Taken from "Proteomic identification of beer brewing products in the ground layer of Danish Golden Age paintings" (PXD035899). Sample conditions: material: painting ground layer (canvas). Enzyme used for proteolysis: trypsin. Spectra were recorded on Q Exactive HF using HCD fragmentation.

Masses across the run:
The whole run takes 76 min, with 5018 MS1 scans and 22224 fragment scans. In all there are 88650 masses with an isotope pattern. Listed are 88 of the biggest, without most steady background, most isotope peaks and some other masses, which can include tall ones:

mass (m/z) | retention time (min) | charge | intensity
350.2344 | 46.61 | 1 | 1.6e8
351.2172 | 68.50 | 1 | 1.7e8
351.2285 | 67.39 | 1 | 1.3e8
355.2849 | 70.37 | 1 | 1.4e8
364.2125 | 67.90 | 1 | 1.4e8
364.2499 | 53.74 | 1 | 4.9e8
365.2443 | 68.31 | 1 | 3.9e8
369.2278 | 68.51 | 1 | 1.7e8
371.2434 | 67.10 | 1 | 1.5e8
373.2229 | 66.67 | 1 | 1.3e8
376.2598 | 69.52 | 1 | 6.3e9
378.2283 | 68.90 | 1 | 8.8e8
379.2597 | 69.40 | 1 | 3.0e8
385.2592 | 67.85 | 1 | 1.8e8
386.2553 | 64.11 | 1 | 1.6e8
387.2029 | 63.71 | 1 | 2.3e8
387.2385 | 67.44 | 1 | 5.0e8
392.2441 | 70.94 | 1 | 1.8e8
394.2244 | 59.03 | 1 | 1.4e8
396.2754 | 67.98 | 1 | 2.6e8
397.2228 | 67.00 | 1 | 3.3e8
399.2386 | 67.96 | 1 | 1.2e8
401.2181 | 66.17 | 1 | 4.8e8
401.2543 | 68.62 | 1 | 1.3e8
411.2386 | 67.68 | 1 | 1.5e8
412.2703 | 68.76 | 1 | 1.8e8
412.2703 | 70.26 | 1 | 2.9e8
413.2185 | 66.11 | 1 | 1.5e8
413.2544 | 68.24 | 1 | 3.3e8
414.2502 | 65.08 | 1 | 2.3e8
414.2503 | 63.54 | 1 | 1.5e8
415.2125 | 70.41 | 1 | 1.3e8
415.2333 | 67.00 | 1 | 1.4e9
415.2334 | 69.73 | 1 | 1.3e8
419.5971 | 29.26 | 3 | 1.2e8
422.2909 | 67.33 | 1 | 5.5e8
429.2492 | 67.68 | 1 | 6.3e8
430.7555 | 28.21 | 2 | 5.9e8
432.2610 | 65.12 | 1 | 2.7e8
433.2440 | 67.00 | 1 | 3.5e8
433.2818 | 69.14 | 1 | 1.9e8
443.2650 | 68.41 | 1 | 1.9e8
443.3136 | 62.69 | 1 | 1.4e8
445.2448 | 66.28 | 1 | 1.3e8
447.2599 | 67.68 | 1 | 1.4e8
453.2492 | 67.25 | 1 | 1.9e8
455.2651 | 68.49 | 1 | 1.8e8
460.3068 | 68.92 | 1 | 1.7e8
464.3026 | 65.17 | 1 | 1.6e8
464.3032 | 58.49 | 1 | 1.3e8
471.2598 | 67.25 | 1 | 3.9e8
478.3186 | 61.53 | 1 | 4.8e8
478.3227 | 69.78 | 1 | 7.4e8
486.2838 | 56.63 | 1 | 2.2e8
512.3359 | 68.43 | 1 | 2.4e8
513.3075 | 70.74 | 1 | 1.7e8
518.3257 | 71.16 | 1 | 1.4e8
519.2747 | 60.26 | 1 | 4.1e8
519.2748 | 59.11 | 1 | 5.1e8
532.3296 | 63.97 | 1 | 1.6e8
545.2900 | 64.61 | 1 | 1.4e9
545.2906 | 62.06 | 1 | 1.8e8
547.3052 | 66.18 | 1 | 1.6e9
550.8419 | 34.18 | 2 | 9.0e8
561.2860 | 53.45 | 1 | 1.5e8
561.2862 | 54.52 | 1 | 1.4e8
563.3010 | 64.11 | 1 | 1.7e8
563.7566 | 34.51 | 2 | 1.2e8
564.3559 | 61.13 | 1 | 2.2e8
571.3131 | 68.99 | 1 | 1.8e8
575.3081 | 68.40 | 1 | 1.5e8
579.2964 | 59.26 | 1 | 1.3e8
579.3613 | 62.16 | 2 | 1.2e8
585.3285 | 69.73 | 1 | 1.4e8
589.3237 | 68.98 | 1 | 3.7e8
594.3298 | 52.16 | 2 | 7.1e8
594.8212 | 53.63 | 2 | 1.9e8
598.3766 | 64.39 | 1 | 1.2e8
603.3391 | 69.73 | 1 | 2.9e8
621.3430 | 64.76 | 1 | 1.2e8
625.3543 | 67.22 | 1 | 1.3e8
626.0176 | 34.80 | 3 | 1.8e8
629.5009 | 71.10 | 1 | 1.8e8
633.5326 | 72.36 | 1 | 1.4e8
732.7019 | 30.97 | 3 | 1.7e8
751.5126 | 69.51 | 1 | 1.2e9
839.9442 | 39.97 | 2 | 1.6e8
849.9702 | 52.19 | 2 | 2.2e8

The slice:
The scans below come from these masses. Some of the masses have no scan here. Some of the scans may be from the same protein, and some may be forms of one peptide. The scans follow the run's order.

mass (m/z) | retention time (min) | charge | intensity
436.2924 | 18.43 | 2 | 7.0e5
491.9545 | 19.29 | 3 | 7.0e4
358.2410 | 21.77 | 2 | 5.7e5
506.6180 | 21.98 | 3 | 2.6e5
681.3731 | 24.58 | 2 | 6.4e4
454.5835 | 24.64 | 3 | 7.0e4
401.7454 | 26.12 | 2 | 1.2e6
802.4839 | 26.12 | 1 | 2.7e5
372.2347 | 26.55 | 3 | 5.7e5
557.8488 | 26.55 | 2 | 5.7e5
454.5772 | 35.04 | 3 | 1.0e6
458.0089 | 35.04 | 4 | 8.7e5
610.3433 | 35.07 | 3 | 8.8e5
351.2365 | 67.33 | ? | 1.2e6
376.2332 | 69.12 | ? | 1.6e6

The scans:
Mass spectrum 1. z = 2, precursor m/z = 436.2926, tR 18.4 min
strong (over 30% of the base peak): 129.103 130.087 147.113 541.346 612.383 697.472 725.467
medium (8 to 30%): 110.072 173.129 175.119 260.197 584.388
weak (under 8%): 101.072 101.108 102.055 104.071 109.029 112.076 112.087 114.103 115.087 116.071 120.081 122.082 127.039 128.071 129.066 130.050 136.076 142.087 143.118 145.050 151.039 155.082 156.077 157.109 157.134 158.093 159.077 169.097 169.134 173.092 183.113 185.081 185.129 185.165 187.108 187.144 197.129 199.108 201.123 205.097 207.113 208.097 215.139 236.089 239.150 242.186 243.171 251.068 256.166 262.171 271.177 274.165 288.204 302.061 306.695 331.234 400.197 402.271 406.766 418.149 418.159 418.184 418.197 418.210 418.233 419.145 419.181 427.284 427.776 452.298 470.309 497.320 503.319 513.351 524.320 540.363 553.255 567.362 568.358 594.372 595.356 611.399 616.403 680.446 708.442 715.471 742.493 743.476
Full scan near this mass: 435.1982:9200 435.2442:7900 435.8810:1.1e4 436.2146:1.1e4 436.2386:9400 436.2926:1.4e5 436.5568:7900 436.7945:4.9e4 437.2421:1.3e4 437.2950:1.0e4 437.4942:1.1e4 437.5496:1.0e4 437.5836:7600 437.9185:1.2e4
Best match: RVLTAALK
Estimated probability: 99%
Source protein: Globulin-3A (LOC101290596, I6QQ39, Triticum aestivum)
Peak annotations: 101.108 = immonium K, 112.087 = immonium R-NH3, 129.103 = y1-H2O, 130.087 = y1-NH3, 147.113 = y1, 155.082 = TA-H2O internal, 157.134 = AL-CO internal, 173.092 = TA internal, 185.129 = AL internal, 187.144 = LT-CO internal, 197.129 = LT-H2O internal, 215.139 = LT internal, 239.150 = b2-NH3, 242.186 = y2-H2O, 243.171 = y2-NH3, 256.166 = AAL internal, 260.197 = y2, 262.171 = b5-H2O 2+, 271.177 = b5 2+, 306.695 = b6 2+, 331.234 = y3, 402.271 = y4, 427.284 = parent-H2O 2+, 427.776 = parent-NH3 2+, 452.298 = b4-H2O, 470.309 = b4, 503.319 = y5, 513.351 = a5, 524.320 = b5-NH3, 541.346 = b5, 584.388 = a6, 594.372 = b6-H2O, 595.356 = b6-NH3, 612.383 = b6, 616.403 = y6, 697.472 = a7, 708.442 = b7-NH3, 715.471 = y7, 725.467 = b7

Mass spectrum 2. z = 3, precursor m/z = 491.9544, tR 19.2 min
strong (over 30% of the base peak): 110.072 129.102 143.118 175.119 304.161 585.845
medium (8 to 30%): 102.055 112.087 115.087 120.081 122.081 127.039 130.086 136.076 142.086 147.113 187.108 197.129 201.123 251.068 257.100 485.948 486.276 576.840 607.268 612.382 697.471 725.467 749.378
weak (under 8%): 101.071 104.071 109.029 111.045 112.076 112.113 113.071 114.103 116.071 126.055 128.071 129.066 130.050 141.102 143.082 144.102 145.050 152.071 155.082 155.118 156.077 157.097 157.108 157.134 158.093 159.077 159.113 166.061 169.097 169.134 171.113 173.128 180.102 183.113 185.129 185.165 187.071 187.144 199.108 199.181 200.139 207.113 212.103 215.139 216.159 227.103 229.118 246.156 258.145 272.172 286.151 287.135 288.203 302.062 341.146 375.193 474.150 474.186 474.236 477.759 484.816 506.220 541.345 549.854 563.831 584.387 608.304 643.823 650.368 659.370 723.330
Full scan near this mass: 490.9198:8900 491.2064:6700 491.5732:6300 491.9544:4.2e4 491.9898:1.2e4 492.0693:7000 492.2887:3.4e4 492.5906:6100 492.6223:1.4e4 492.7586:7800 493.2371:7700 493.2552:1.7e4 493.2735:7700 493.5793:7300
Against scan 1, this peptide measures about 602.27 Da heavier. Shared peaks include scan 1's b5, b6 and b7. Shifted by that mass: that scan's y1 to 749.378 (y6 here).
Best match: RVLTAALK[Methyl]TSDER
Estimated probability: 90%
Source protein: Globulin-3A (LOC101290596, I6QQ39, Triticum aestivum)
Peak annotations: 102.055 = immonium E, 112.087 = immonium R-NH3, 115.087 = AA-CO internal, 120.081 = b2-NH3 2+, 143.082 = AA internal, 157.108 = y1-H2O, 157.134 = AL-CO internal, 158.093 = y1-NH3, 175.119 = y1, 185.129 = AL internal, 187.144 = LT-CO internal, 197.129 = LT-H2O internal, 215.139 = LT internal, 286.151 = y2-H2O, 287.135 = y2-NH3, 304.161 = y2, 375.193 = y6 2+, 484.816 = b9 2+, 485.948 = parent-H2O 3+, 486.276 = parent-NH3 3+, 506.220 = y4, 541.345 = b5, 576.840 = b11-H2O 2+, 584.387 = a6, 585.845 = b11 2+, 607.268 = y5, 612.382 = b6, 650.368 = b12 2+, 659.370 = y12 2+, 697.471 = a7, 725.467 = b7, 749.378 = y6

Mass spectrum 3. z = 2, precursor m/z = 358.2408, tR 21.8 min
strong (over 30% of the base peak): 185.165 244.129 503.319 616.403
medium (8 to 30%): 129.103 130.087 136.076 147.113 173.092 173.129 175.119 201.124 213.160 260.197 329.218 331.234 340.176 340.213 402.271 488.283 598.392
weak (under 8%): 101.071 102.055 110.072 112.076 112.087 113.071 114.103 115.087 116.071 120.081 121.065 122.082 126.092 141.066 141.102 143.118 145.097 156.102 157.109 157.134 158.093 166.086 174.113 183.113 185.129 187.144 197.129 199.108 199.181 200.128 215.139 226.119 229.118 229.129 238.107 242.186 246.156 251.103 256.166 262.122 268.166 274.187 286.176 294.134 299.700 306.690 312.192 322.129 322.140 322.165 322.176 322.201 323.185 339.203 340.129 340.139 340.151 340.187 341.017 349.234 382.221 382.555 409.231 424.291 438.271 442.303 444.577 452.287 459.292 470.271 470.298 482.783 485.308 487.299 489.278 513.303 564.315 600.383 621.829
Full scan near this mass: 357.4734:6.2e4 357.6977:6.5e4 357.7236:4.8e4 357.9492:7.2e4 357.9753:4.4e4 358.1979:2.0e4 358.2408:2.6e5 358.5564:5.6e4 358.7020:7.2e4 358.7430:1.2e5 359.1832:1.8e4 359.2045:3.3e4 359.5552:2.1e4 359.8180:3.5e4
Relative to scan 1, the neutral mass is about 156.10 Da lighter. Recurring here: scan 1's y1, y2, y3, y4, y5 and y6.
Best match: VLTAALK
Estimated probability: 98%
Source protein: Globulin-3A (LOC101290596, I6QQ39, Triticum aestivum)
Peak annotations: 129.103 = y1-H2O, 130.087 = y1-NH3, 145.097 = TA-CO internal, 147.113 = y1, 157.134 = AL-CO internal, 173.092 = TA internal, 185.129 = AL internal, 185.165 = a2, 187.144 = LT-CO internal, 197.129 = LT-H2O internal, 213.160 = b2, 215.139 = LT internal, 226.119 = TAA-H2O internal, 242.186 = y2-H2O, 244.129 = TAA internal, 256.166 = AAL internal, 260.197 = y2, 268.166 = LTA-H2O internal, 286.176 = LTA internal, 299.700 = y6-H2O 2+, 331.234 = y3, 349.234 = parent-H2O 2+, 402.271 = y4, 438.271 = b5-H2O, 485.308 = y5-H2O, 503.319 = y5, 598.392 = y6-H2O, 616.403 = y6

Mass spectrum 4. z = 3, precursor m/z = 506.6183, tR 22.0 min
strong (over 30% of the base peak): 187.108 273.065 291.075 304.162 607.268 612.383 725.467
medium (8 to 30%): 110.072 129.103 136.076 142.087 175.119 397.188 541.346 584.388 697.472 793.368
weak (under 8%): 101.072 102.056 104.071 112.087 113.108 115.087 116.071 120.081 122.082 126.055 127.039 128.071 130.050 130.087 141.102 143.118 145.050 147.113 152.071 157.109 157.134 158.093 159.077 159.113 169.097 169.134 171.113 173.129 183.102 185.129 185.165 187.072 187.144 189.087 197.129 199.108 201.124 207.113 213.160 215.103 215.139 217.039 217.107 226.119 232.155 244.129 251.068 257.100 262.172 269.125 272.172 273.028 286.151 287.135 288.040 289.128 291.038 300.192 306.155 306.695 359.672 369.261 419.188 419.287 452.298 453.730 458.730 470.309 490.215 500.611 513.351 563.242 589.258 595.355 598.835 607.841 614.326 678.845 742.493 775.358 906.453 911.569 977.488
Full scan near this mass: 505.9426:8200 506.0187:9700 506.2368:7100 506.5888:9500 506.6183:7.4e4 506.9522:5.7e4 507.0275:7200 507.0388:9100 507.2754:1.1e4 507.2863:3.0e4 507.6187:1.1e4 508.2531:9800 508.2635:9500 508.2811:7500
Compared with scan 2, the neutral mass is about 43.99 Da heavier. Recurring here: that scan's b5, b6, b7, y1, y2 and y5. Shifted by that mass, divided by the ion's charge: that scan's b11 2+ to 607.841, y6 to 793.368, y6 2+ to 397.188.
Best match: RVLTAALK[Carboxymethyl]TSDER
Estimated probability: 75%
Other possibilities: something unlisted (25%)
Source protein: Globulin-3A (LOC101290596, I6QQ39, Triticum aestivum), if the peptide is right
Peak annotations: 102.056 = immonium E, 112.087 = immonium R-NH3, 120.081 = b2-NH3 2+, 157.109 = y1-H2O, 157.134 = AL-CO internal, 158.093 = y1-NH3, 175.119 = y1, 185.129 = AL internal, 185.165 = VL-CO internal, 187.144 = LT-CO internal, 189.087 = TS internal, 197.129 = LT-H2O internal, 213.160 = VL internal, 215.139 = LT internal, 226.119 = TAA-H2O internal, 244.129 = TAA internal, 262.172 = b5-H2O 2+, 286.151 = y2-H2O, 287.135 = y2-NH3, 300.192 = LK[Carboxymethyl] internal, 304.162 = y2, 306.695 = b6 2+, 369.261 = b3, 397.188 = y6 2+, 419.188 = y3, 452.298 = b4-H2O, 453.730 = y7 2+, 470.309 = b4, 490.215 = K[Carboxymethyl]TSD internal, 500.611 = parent-H2O 3+, 513.351 = a5, 541.346 = b5, 584.388 = a6, 589.258 = y5-H2O, 595.355 = b6-NH3, 598.835 = b11-H2O 2+, 607.268 = y5, 607.841 = b11 2+, 612.383 = b6, 697.472 = a7, 725.467 = b7, 775.358 = y6-H2O, 793.368 = y6, 906.453 = y7, 911.569 = b8, 977.488 = y8

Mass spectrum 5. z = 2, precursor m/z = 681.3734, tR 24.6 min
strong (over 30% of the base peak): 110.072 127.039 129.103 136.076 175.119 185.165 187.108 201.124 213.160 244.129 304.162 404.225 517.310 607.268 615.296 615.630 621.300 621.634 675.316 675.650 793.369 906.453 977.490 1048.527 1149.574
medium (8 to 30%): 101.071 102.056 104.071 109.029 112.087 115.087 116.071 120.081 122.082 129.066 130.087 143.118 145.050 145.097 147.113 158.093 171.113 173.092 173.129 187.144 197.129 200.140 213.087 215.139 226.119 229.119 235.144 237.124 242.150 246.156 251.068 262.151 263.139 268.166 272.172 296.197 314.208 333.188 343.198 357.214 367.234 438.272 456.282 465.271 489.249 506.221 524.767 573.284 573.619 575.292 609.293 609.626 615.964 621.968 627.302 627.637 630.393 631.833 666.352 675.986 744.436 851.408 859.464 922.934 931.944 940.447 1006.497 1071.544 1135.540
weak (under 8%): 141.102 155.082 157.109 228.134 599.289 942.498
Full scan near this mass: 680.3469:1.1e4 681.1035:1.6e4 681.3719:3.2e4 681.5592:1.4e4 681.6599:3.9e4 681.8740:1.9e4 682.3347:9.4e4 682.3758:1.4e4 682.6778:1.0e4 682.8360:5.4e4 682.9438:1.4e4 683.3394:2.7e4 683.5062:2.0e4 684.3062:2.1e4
Against scan 3, this peptide measures about 646.27 Da heavier. Shared peaks include that scan's b2. Moved by the same mass: scan 3's y1 to 793.369 (y6 here), y2 to 906.453 (y7 here), y3 to 977.490 (y8 here), y4 to 1048.527 (y9 here), y5 to 1149.574 (y10 here).
Best match: VLTAALK[Carboxymethyl]TSDER
Estimated probability: 75%
Other possibilities: something unlisted (25%)
Source protein: Globulin-3A (LOC101290596, I6QQ39, Triticum aestivum), if the peptide is right
Peak annotations: 102.056 = immonium E, 112.087 = immonium R-NH3, 157.109 = y1-H2O, 158.093 = y1-NH3, 175.119 = y1, 185.165 = a2, 213.160 = b2, 226.119 = TAA-H2O internal, 244.129 = TAA internal, 296.197 = b3-H2O, 304.162 = y2, 314.208 = b3, 357.214 = LTAA internal, 367.234 = b4-H2O, 438.272 = b5-H2O, 456.282 = b5, 489.249 = y8 2+, 506.221 = y4, 524.767 = y9 2+, 575.292 = y10 2+, 607.268 = y5, 631.833 = y11 2+, 793.369 = y6, 906.453 = y7, 977.490 = y8, 1048.527 = y9, 1149.574 = y10

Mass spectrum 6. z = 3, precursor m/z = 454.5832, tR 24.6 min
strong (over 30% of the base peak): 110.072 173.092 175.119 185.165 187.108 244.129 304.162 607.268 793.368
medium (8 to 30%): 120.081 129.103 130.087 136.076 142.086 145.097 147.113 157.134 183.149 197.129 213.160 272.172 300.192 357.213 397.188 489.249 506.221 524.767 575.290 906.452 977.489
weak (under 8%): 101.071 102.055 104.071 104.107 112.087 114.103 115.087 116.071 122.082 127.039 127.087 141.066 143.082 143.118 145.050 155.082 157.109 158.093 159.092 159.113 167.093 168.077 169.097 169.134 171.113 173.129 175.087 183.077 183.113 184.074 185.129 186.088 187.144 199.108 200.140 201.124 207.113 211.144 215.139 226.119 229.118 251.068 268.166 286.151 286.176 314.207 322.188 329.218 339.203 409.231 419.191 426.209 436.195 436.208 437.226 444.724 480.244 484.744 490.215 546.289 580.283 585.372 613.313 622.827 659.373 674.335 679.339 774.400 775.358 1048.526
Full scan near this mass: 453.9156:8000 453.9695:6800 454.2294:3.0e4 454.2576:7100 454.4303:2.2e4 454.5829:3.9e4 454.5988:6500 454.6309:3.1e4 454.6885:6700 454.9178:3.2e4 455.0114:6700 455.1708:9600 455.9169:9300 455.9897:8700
Compared with scan 3, this peptide measures about 646.26 Da heavier. The peaks in common include that scan's b2. Moved by the same mass: scan 3's y1 to 793.368 (y6 here), y2 to 906.452 (y7 here), y3 to 977.489 (y8 here), y4 to 1048.526 (y9 here).
Best match: VLTAALK[Carboxymethyl]TSDER
Estimated probability: 75%
Other possibilities: something unlisted (25%)
Source protein: Globulin-3A (LOC101290596, I6QQ39, Triticum aestivum), if the peptide is right
Peak annotations: 102.055 = immonium E, 112.087 = immonium R-NH3, 115.087 = AA-CO internal, 143.082 = AA internal, 145.097 = TA-CO internal, 155.082 = TA-H2O internal, 157.109 = y1-H2O, 157.134 = AL-CO internal, 158.093 = y1-NH3, 173.092 = TA internal, 175.119 = y1, 185.129 = AL internal, 185.165 = a2, 187.144 = LT-CO internal, 197.129 = LT-H2O internal, 213.160 = b2, 215.139 = LT internal, 226.119 = TAA-H2O internal, 244.129 = TAA internal, 268.166 = LTA-H2O internal, 286.151 = y2-H2O, 286.176 = LTA internal, 300.192 = LK[Carboxymethyl] internal, 304.162 = y2, 314.207 = b3, 357.213 = LTAA internal, 397.188 = y6 2+, 419.191 = y3, 444.724 = y7-H2O 2+, 480.244 = y8-H2O 2+, 489.249 = y8 2+, 490.215 = K[Carboxymethyl]TSD internal, 506.221 = y4, 524.767 = y9 2+, 575.290 = y10 2+, 607.268 = y5, 622.827 = y11-H2O 2+, 775.358 = y6-H2O, 793.368 = y6, 906.452 = y7, 977.489 = y8, 1048.526 = y9

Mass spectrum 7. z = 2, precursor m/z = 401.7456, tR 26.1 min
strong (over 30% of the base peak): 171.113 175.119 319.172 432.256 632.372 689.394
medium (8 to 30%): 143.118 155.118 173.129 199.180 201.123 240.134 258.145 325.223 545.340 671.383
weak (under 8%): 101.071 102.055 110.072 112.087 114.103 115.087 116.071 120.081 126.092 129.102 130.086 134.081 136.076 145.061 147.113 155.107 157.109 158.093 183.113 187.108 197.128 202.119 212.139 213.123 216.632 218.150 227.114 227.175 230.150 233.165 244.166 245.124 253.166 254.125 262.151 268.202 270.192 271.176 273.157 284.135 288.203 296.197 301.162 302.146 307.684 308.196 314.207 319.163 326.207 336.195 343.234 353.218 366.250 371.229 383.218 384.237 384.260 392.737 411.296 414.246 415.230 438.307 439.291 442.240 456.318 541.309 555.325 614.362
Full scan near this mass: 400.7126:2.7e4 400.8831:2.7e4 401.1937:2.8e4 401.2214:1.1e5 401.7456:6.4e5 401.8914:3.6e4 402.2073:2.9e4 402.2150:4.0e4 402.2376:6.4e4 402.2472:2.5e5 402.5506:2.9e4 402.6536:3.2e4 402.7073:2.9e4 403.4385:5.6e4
Best match: LGSLLGSR
Estimated probability: 99%
Source protein: Globulin-3A (LOC101290596, I6QQ39, Triticum aestivum)
Peak annotations: 112.087 = immonium R-NH3, 143.118 = a2, 145.061 = GS internal, 157.109 = y1-H2O, 158.093 = y1-NH3, 171.113 = b2, 173.129 = SL-CO internal, 175.119 = y1, 183.113 = SL-H2O internal, 199.180 = LL-CO internal, 201.123 = SL internal, 216.632 = y4 2+, 227.175 = LL internal, 230.150 = a3, 240.134 = b3-H2O, 245.124 = y2-NH3, 258.145 = b3, 262.151 = y2, 296.197 = SLL-H2O internal, 301.162 = y3-H2O, 302.146 = y3-NH3, 307.684 = y6-H2O 2+, 314.207 = SLL internal, 319.172 = y3, 336.195 = y7-H2O 2+, 343.234 = a4, 353.218 = b4-H2O, 371.229 = b4, 392.737 = parent-H2O 2+, 414.246 = y4-H2O, 415.230 = y4-NH3, 432.256 = y4, 545.340 = y5, 614.362 = y6-H2O, 632.372 = y6, 671.383 = y7-H2O, 689.394 = y7

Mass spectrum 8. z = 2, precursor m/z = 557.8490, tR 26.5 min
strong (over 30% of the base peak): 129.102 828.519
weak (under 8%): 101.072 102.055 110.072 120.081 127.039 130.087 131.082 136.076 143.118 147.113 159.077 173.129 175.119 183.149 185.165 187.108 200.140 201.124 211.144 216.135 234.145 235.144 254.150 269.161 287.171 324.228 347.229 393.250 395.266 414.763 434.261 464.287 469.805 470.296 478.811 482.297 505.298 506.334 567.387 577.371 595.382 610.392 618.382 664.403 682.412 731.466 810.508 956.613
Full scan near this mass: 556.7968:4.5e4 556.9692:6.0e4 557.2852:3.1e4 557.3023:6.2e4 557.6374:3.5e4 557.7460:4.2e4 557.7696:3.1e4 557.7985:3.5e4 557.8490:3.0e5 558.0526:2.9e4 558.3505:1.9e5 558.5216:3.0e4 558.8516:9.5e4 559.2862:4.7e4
Best match: SAKPLLASLSK
Estimated probability: 99%
Source protein: Globulin-3A (LOC101290596, I6QQ39, Triticum aestivum)
Peak annotations: 129.102 = y1-H2O, 130.087 = y1-NH3, 131.082 = a2, 147.113 = y1, 159.077 = b2, 216.135 = y2-H2O, 234.145 = y2, 269.161 = b3-H2O, 287.171 = b3, 324.228 = PLL internal, 347.229 = y3, 395.266 = PLLA internal, 414.763 = y8 2+, 434.261 = y4, 469.805 = y9-H2O 2+, 470.296 = y9-NH3 2+, 478.811 = y9 2+, 482.297 = PLLAS internal, 505.298 = y5, 595.382 = PLLASL internal, 610.392 = b6, 618.382 = y6, 664.403 = b7-NH3, 731.466 = y7, 810.508 = y8-H2O, 828.519 = y8, 956.613 = y9

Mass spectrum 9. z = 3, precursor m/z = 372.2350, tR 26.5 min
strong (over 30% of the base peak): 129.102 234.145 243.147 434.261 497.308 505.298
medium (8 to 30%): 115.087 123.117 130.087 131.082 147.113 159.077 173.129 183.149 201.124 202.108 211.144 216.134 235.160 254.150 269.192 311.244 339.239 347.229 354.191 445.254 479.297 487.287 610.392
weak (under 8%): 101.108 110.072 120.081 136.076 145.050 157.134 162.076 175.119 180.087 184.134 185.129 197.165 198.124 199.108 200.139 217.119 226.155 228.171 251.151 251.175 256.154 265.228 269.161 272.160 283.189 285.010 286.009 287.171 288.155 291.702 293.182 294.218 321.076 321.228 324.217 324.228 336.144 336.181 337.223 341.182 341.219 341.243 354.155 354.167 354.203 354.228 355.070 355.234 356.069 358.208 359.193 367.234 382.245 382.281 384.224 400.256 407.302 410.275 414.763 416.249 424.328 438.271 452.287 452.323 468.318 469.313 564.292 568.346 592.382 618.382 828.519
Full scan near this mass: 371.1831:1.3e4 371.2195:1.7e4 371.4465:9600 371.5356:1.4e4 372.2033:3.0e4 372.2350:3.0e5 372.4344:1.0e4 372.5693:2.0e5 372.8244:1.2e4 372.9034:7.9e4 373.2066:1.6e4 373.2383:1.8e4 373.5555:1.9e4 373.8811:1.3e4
Same neutral mass as scan 8, at another charge and at about the same time. The peaks in common include scan 8's y1, y2, y3, y4, y5, y6, y8 and y8 2+.
Best match: SAKPLLASLSK
Estimated probability: 99%
Source protein: Globulin-3A (LOC101290596, I6QQ39, Triticum aestivum)
Peak annotations: 101.108 = immonium K, 129.102 = y1-H2O, 130.087 = y1-NH3, 131.082 = a2, 147.113 = y1, 157.134 = LA-CO internal, 159.077 = b2, 173.129 = SL-CO internal, 183.149 = PL-CO internal, 185.129 = LA internal, 200.139 = AK internal, 201.124 = SL internal, 211.144 = PL internal, 216.134 = y2-H2O, 217.119 = y2-NH3, 226.155 = KP internal, 234.145 = y2, 254.150 = LAS-H2O internal, 269.161 = b3-H2O, 272.160 = LAS internal, 287.171 = b3, 288.155 = SLS internal, 324.228 = PLL internal, 339.239 = KPL internal, 341.219 = b7 2+, 347.229 = y3, 359.193 = ASLS internal, 384.224 = b4, 410.275 = AKPL internal, 414.763 = y8 2+, 416.249 = y4-H2O, 434.261 = y4, 452.323 = KPLL internal, 469.313 = a5, 479.297 = b5-H2O, 487.287 = y5-H2O, 497.308 = b5, 505.298 = y5, 592.382 = b6-H2O, 610.392 = b6, 618.382 = y6, 828.519 = y8

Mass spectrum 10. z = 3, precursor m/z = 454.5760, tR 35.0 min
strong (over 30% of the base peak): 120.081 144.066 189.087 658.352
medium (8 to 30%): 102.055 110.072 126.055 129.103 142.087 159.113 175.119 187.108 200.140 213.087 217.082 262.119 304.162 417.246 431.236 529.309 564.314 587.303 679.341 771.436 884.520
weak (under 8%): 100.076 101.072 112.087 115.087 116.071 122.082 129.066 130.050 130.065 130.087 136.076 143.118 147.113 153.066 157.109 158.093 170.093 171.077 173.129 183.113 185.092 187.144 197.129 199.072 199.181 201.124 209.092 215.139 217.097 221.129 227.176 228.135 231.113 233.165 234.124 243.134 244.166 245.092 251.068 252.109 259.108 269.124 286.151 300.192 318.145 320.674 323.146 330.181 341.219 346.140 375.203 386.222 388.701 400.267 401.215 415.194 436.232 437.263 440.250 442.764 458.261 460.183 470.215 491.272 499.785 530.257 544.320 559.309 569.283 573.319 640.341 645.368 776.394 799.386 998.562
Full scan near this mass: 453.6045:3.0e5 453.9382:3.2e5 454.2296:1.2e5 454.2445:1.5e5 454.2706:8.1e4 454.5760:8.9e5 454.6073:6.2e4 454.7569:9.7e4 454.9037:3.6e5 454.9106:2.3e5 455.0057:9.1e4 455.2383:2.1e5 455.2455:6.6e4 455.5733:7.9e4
Best match: DTFNLLEQ[Deamidated]RPK
Estimated probability: 99%
Source protein: Globulin-3A (LOC101290596, I6QQ39, Triticum aestivum)
Peak annotations: 102.055 = immonium E, 112.087 = immonium R-NH3, 120.081 = immonium F, 129.103 = y1-H2O, 130.087 = y1-NH3, 147.113 = y1, 189.087 = a2, 199.072 = b2-H2O, 217.082 = b2, 244.166 = y2, 320.674 = y5-H2O 2+, 341.219 = NLL internal, 346.140 = b3-H2O, 375.203 = FNL internal, 386.222 = y6 2+, 400.267 = y3, 415.194 = EQ[Deamidated]R internal, 442.764 = y7 2+, 460.183 = b4-H2O, 491.272 = y8-NH3 2+, 499.785 = y8 2+, 529.309 = y4, 564.314 = y9-H2O 2+, 573.319 = y9 2+, 640.341 = y5-H2O, 658.352 = y5, 771.436 = y6, 884.520 = y7, 998.562 = y8

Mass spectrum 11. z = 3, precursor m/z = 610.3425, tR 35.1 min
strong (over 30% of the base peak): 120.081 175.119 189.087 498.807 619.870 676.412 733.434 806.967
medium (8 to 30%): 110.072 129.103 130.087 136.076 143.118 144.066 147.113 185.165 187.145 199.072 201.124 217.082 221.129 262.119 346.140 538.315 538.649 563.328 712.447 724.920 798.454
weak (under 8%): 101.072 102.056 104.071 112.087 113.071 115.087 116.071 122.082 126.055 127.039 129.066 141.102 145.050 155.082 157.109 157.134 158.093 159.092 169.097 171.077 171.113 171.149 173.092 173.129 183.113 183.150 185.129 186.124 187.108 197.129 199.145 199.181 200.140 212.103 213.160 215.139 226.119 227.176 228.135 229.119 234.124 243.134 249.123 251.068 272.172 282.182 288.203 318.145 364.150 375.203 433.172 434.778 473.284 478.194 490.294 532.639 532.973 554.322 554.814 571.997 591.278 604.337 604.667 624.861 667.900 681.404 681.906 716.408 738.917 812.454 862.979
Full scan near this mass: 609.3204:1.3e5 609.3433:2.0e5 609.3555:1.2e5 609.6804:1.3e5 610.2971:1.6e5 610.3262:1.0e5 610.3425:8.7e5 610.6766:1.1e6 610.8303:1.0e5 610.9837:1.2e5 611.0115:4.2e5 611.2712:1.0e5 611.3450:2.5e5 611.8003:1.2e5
Compared with scan 10, this peptide measures about 467.30 Da heavier. The peaks in common include that scan's b2. Moved by the same mass, divided by the ion's charge: that scan's y6 2+ to 619.870 (y10 2+ here), y7 2+ to 676.412 (y11 2+ here), y8 2+ to 733.434 (y12 2+ here), y9 2+ to 806.967 (y13 2+ here).
Best match: DTFNLLEQRPK[Methyl]IANR
Estimated probability: 85%
Other possibilities: something unlisted (15%)
Source protein: Globulin-3A (LOC101290596, I6QQ39, Triticum aestivum)
Peak annotations: 101.072 = immonium Q, 102.056 = immonium E, 112.087 = immonium R-NH3, 120.081 = immonium F, 157.109 = y1-H2O, 157.134 = IA-CO internal, 158.093 = y1-NH3, 175.119 = y1, 185.129 = IA internal, 189.087 = a2, 199.072 = b2-H2O, 199.181 = LL-CO internal, 200.140 = NL-CO internal, 215.139 = LE-CO internal, 217.082 = b2, 221.129 = TF-CO internal, 227.176 = LL internal, 228.135 = NL internal, 234.124 = FN-CO internal, 243.134 = LE internal, 249.123 = TF internal, 262.119 = FN internal, 346.140 = b3-H2O, 364.150 = b3, 375.203 = FNL internal, 434.778 = y7 2+, 473.284 = y4, 478.194 = b4, 490.294 = y8-NH3 2+, 498.807 = y8 2+, 538.315 = y13 3+, 538.649 = y13 3+ isotope, 554.322 = y9-H2O 2+, 554.814 = y9-NH3 2+, 563.328 = y9 2+, 571.997 = y14 3+, 591.278 = b5, 604.337 = parent-H2O 3+, 604.667 = parent-NH3 3+, 619.870 = y10 2+, 667.900 = y11-NH3 2+, 676.412 = y11 2+, 712.447 = y6, 724.920 = y12-NH3 2+, 733.434 = y12 2+, 798.454 = y13-NH3 2+, 806.967 = y13 2+

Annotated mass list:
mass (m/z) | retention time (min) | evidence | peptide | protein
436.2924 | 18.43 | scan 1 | RVLTAALK | Globulin-3A (I6QQ39)
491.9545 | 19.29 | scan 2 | RVLTAALK[Methyl]TSDER | Globulin-3A (I6QQ39)
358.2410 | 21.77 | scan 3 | VLTAALK | Globulin-3A (I6QQ39)
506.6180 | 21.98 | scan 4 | RVLTAALK[Carboxymethyl]TSDER (uncertain) | Globulin-3A (I6QQ39), if the peptide is right
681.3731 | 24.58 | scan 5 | VLTAALK[Carboxymethyl]TSDER (uncertain) | Globulin-3A (I6QQ39), if the peptide is right
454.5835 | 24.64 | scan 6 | VLTAALK[Carboxymethyl]TSDER (uncertain) | Globulin-3A (I6QQ39), if the peptide is right
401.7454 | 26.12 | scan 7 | LGSLLGSR | Globulin-3A (I6QQ39)
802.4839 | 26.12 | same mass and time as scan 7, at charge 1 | LGSLLGSR | Globulin-3A (I6QQ39)
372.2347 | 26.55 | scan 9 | SAKPLLASLSK | Globulin-3A (I6QQ39)
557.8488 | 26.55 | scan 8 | SAKPLLASLSK | Globulin-3A (I6QQ39)
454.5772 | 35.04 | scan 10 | DTFNLLEQ[Deamidated]RPK | Globulin-3A (I6QQ39)
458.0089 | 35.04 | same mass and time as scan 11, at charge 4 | DTFNLLEQRPK[Methyl]IANR | Globulin-3A (I6QQ39)
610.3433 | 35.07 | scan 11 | DTFNLLEQRPK[Methyl]IANR | Globulin-3A (I6QQ39)
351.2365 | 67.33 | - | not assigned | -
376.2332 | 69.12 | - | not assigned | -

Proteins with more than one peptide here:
- Scans 1, 2, 3, 7, 8, 9, 10 and 11: 7 peptides of Globulin-3A (LOC101290596, I6QQ39, Triticum aestivum). These scans cover residues 261-292 and 339-353 of its 588 residues. Scans 4, 5 and 6 may belong here too.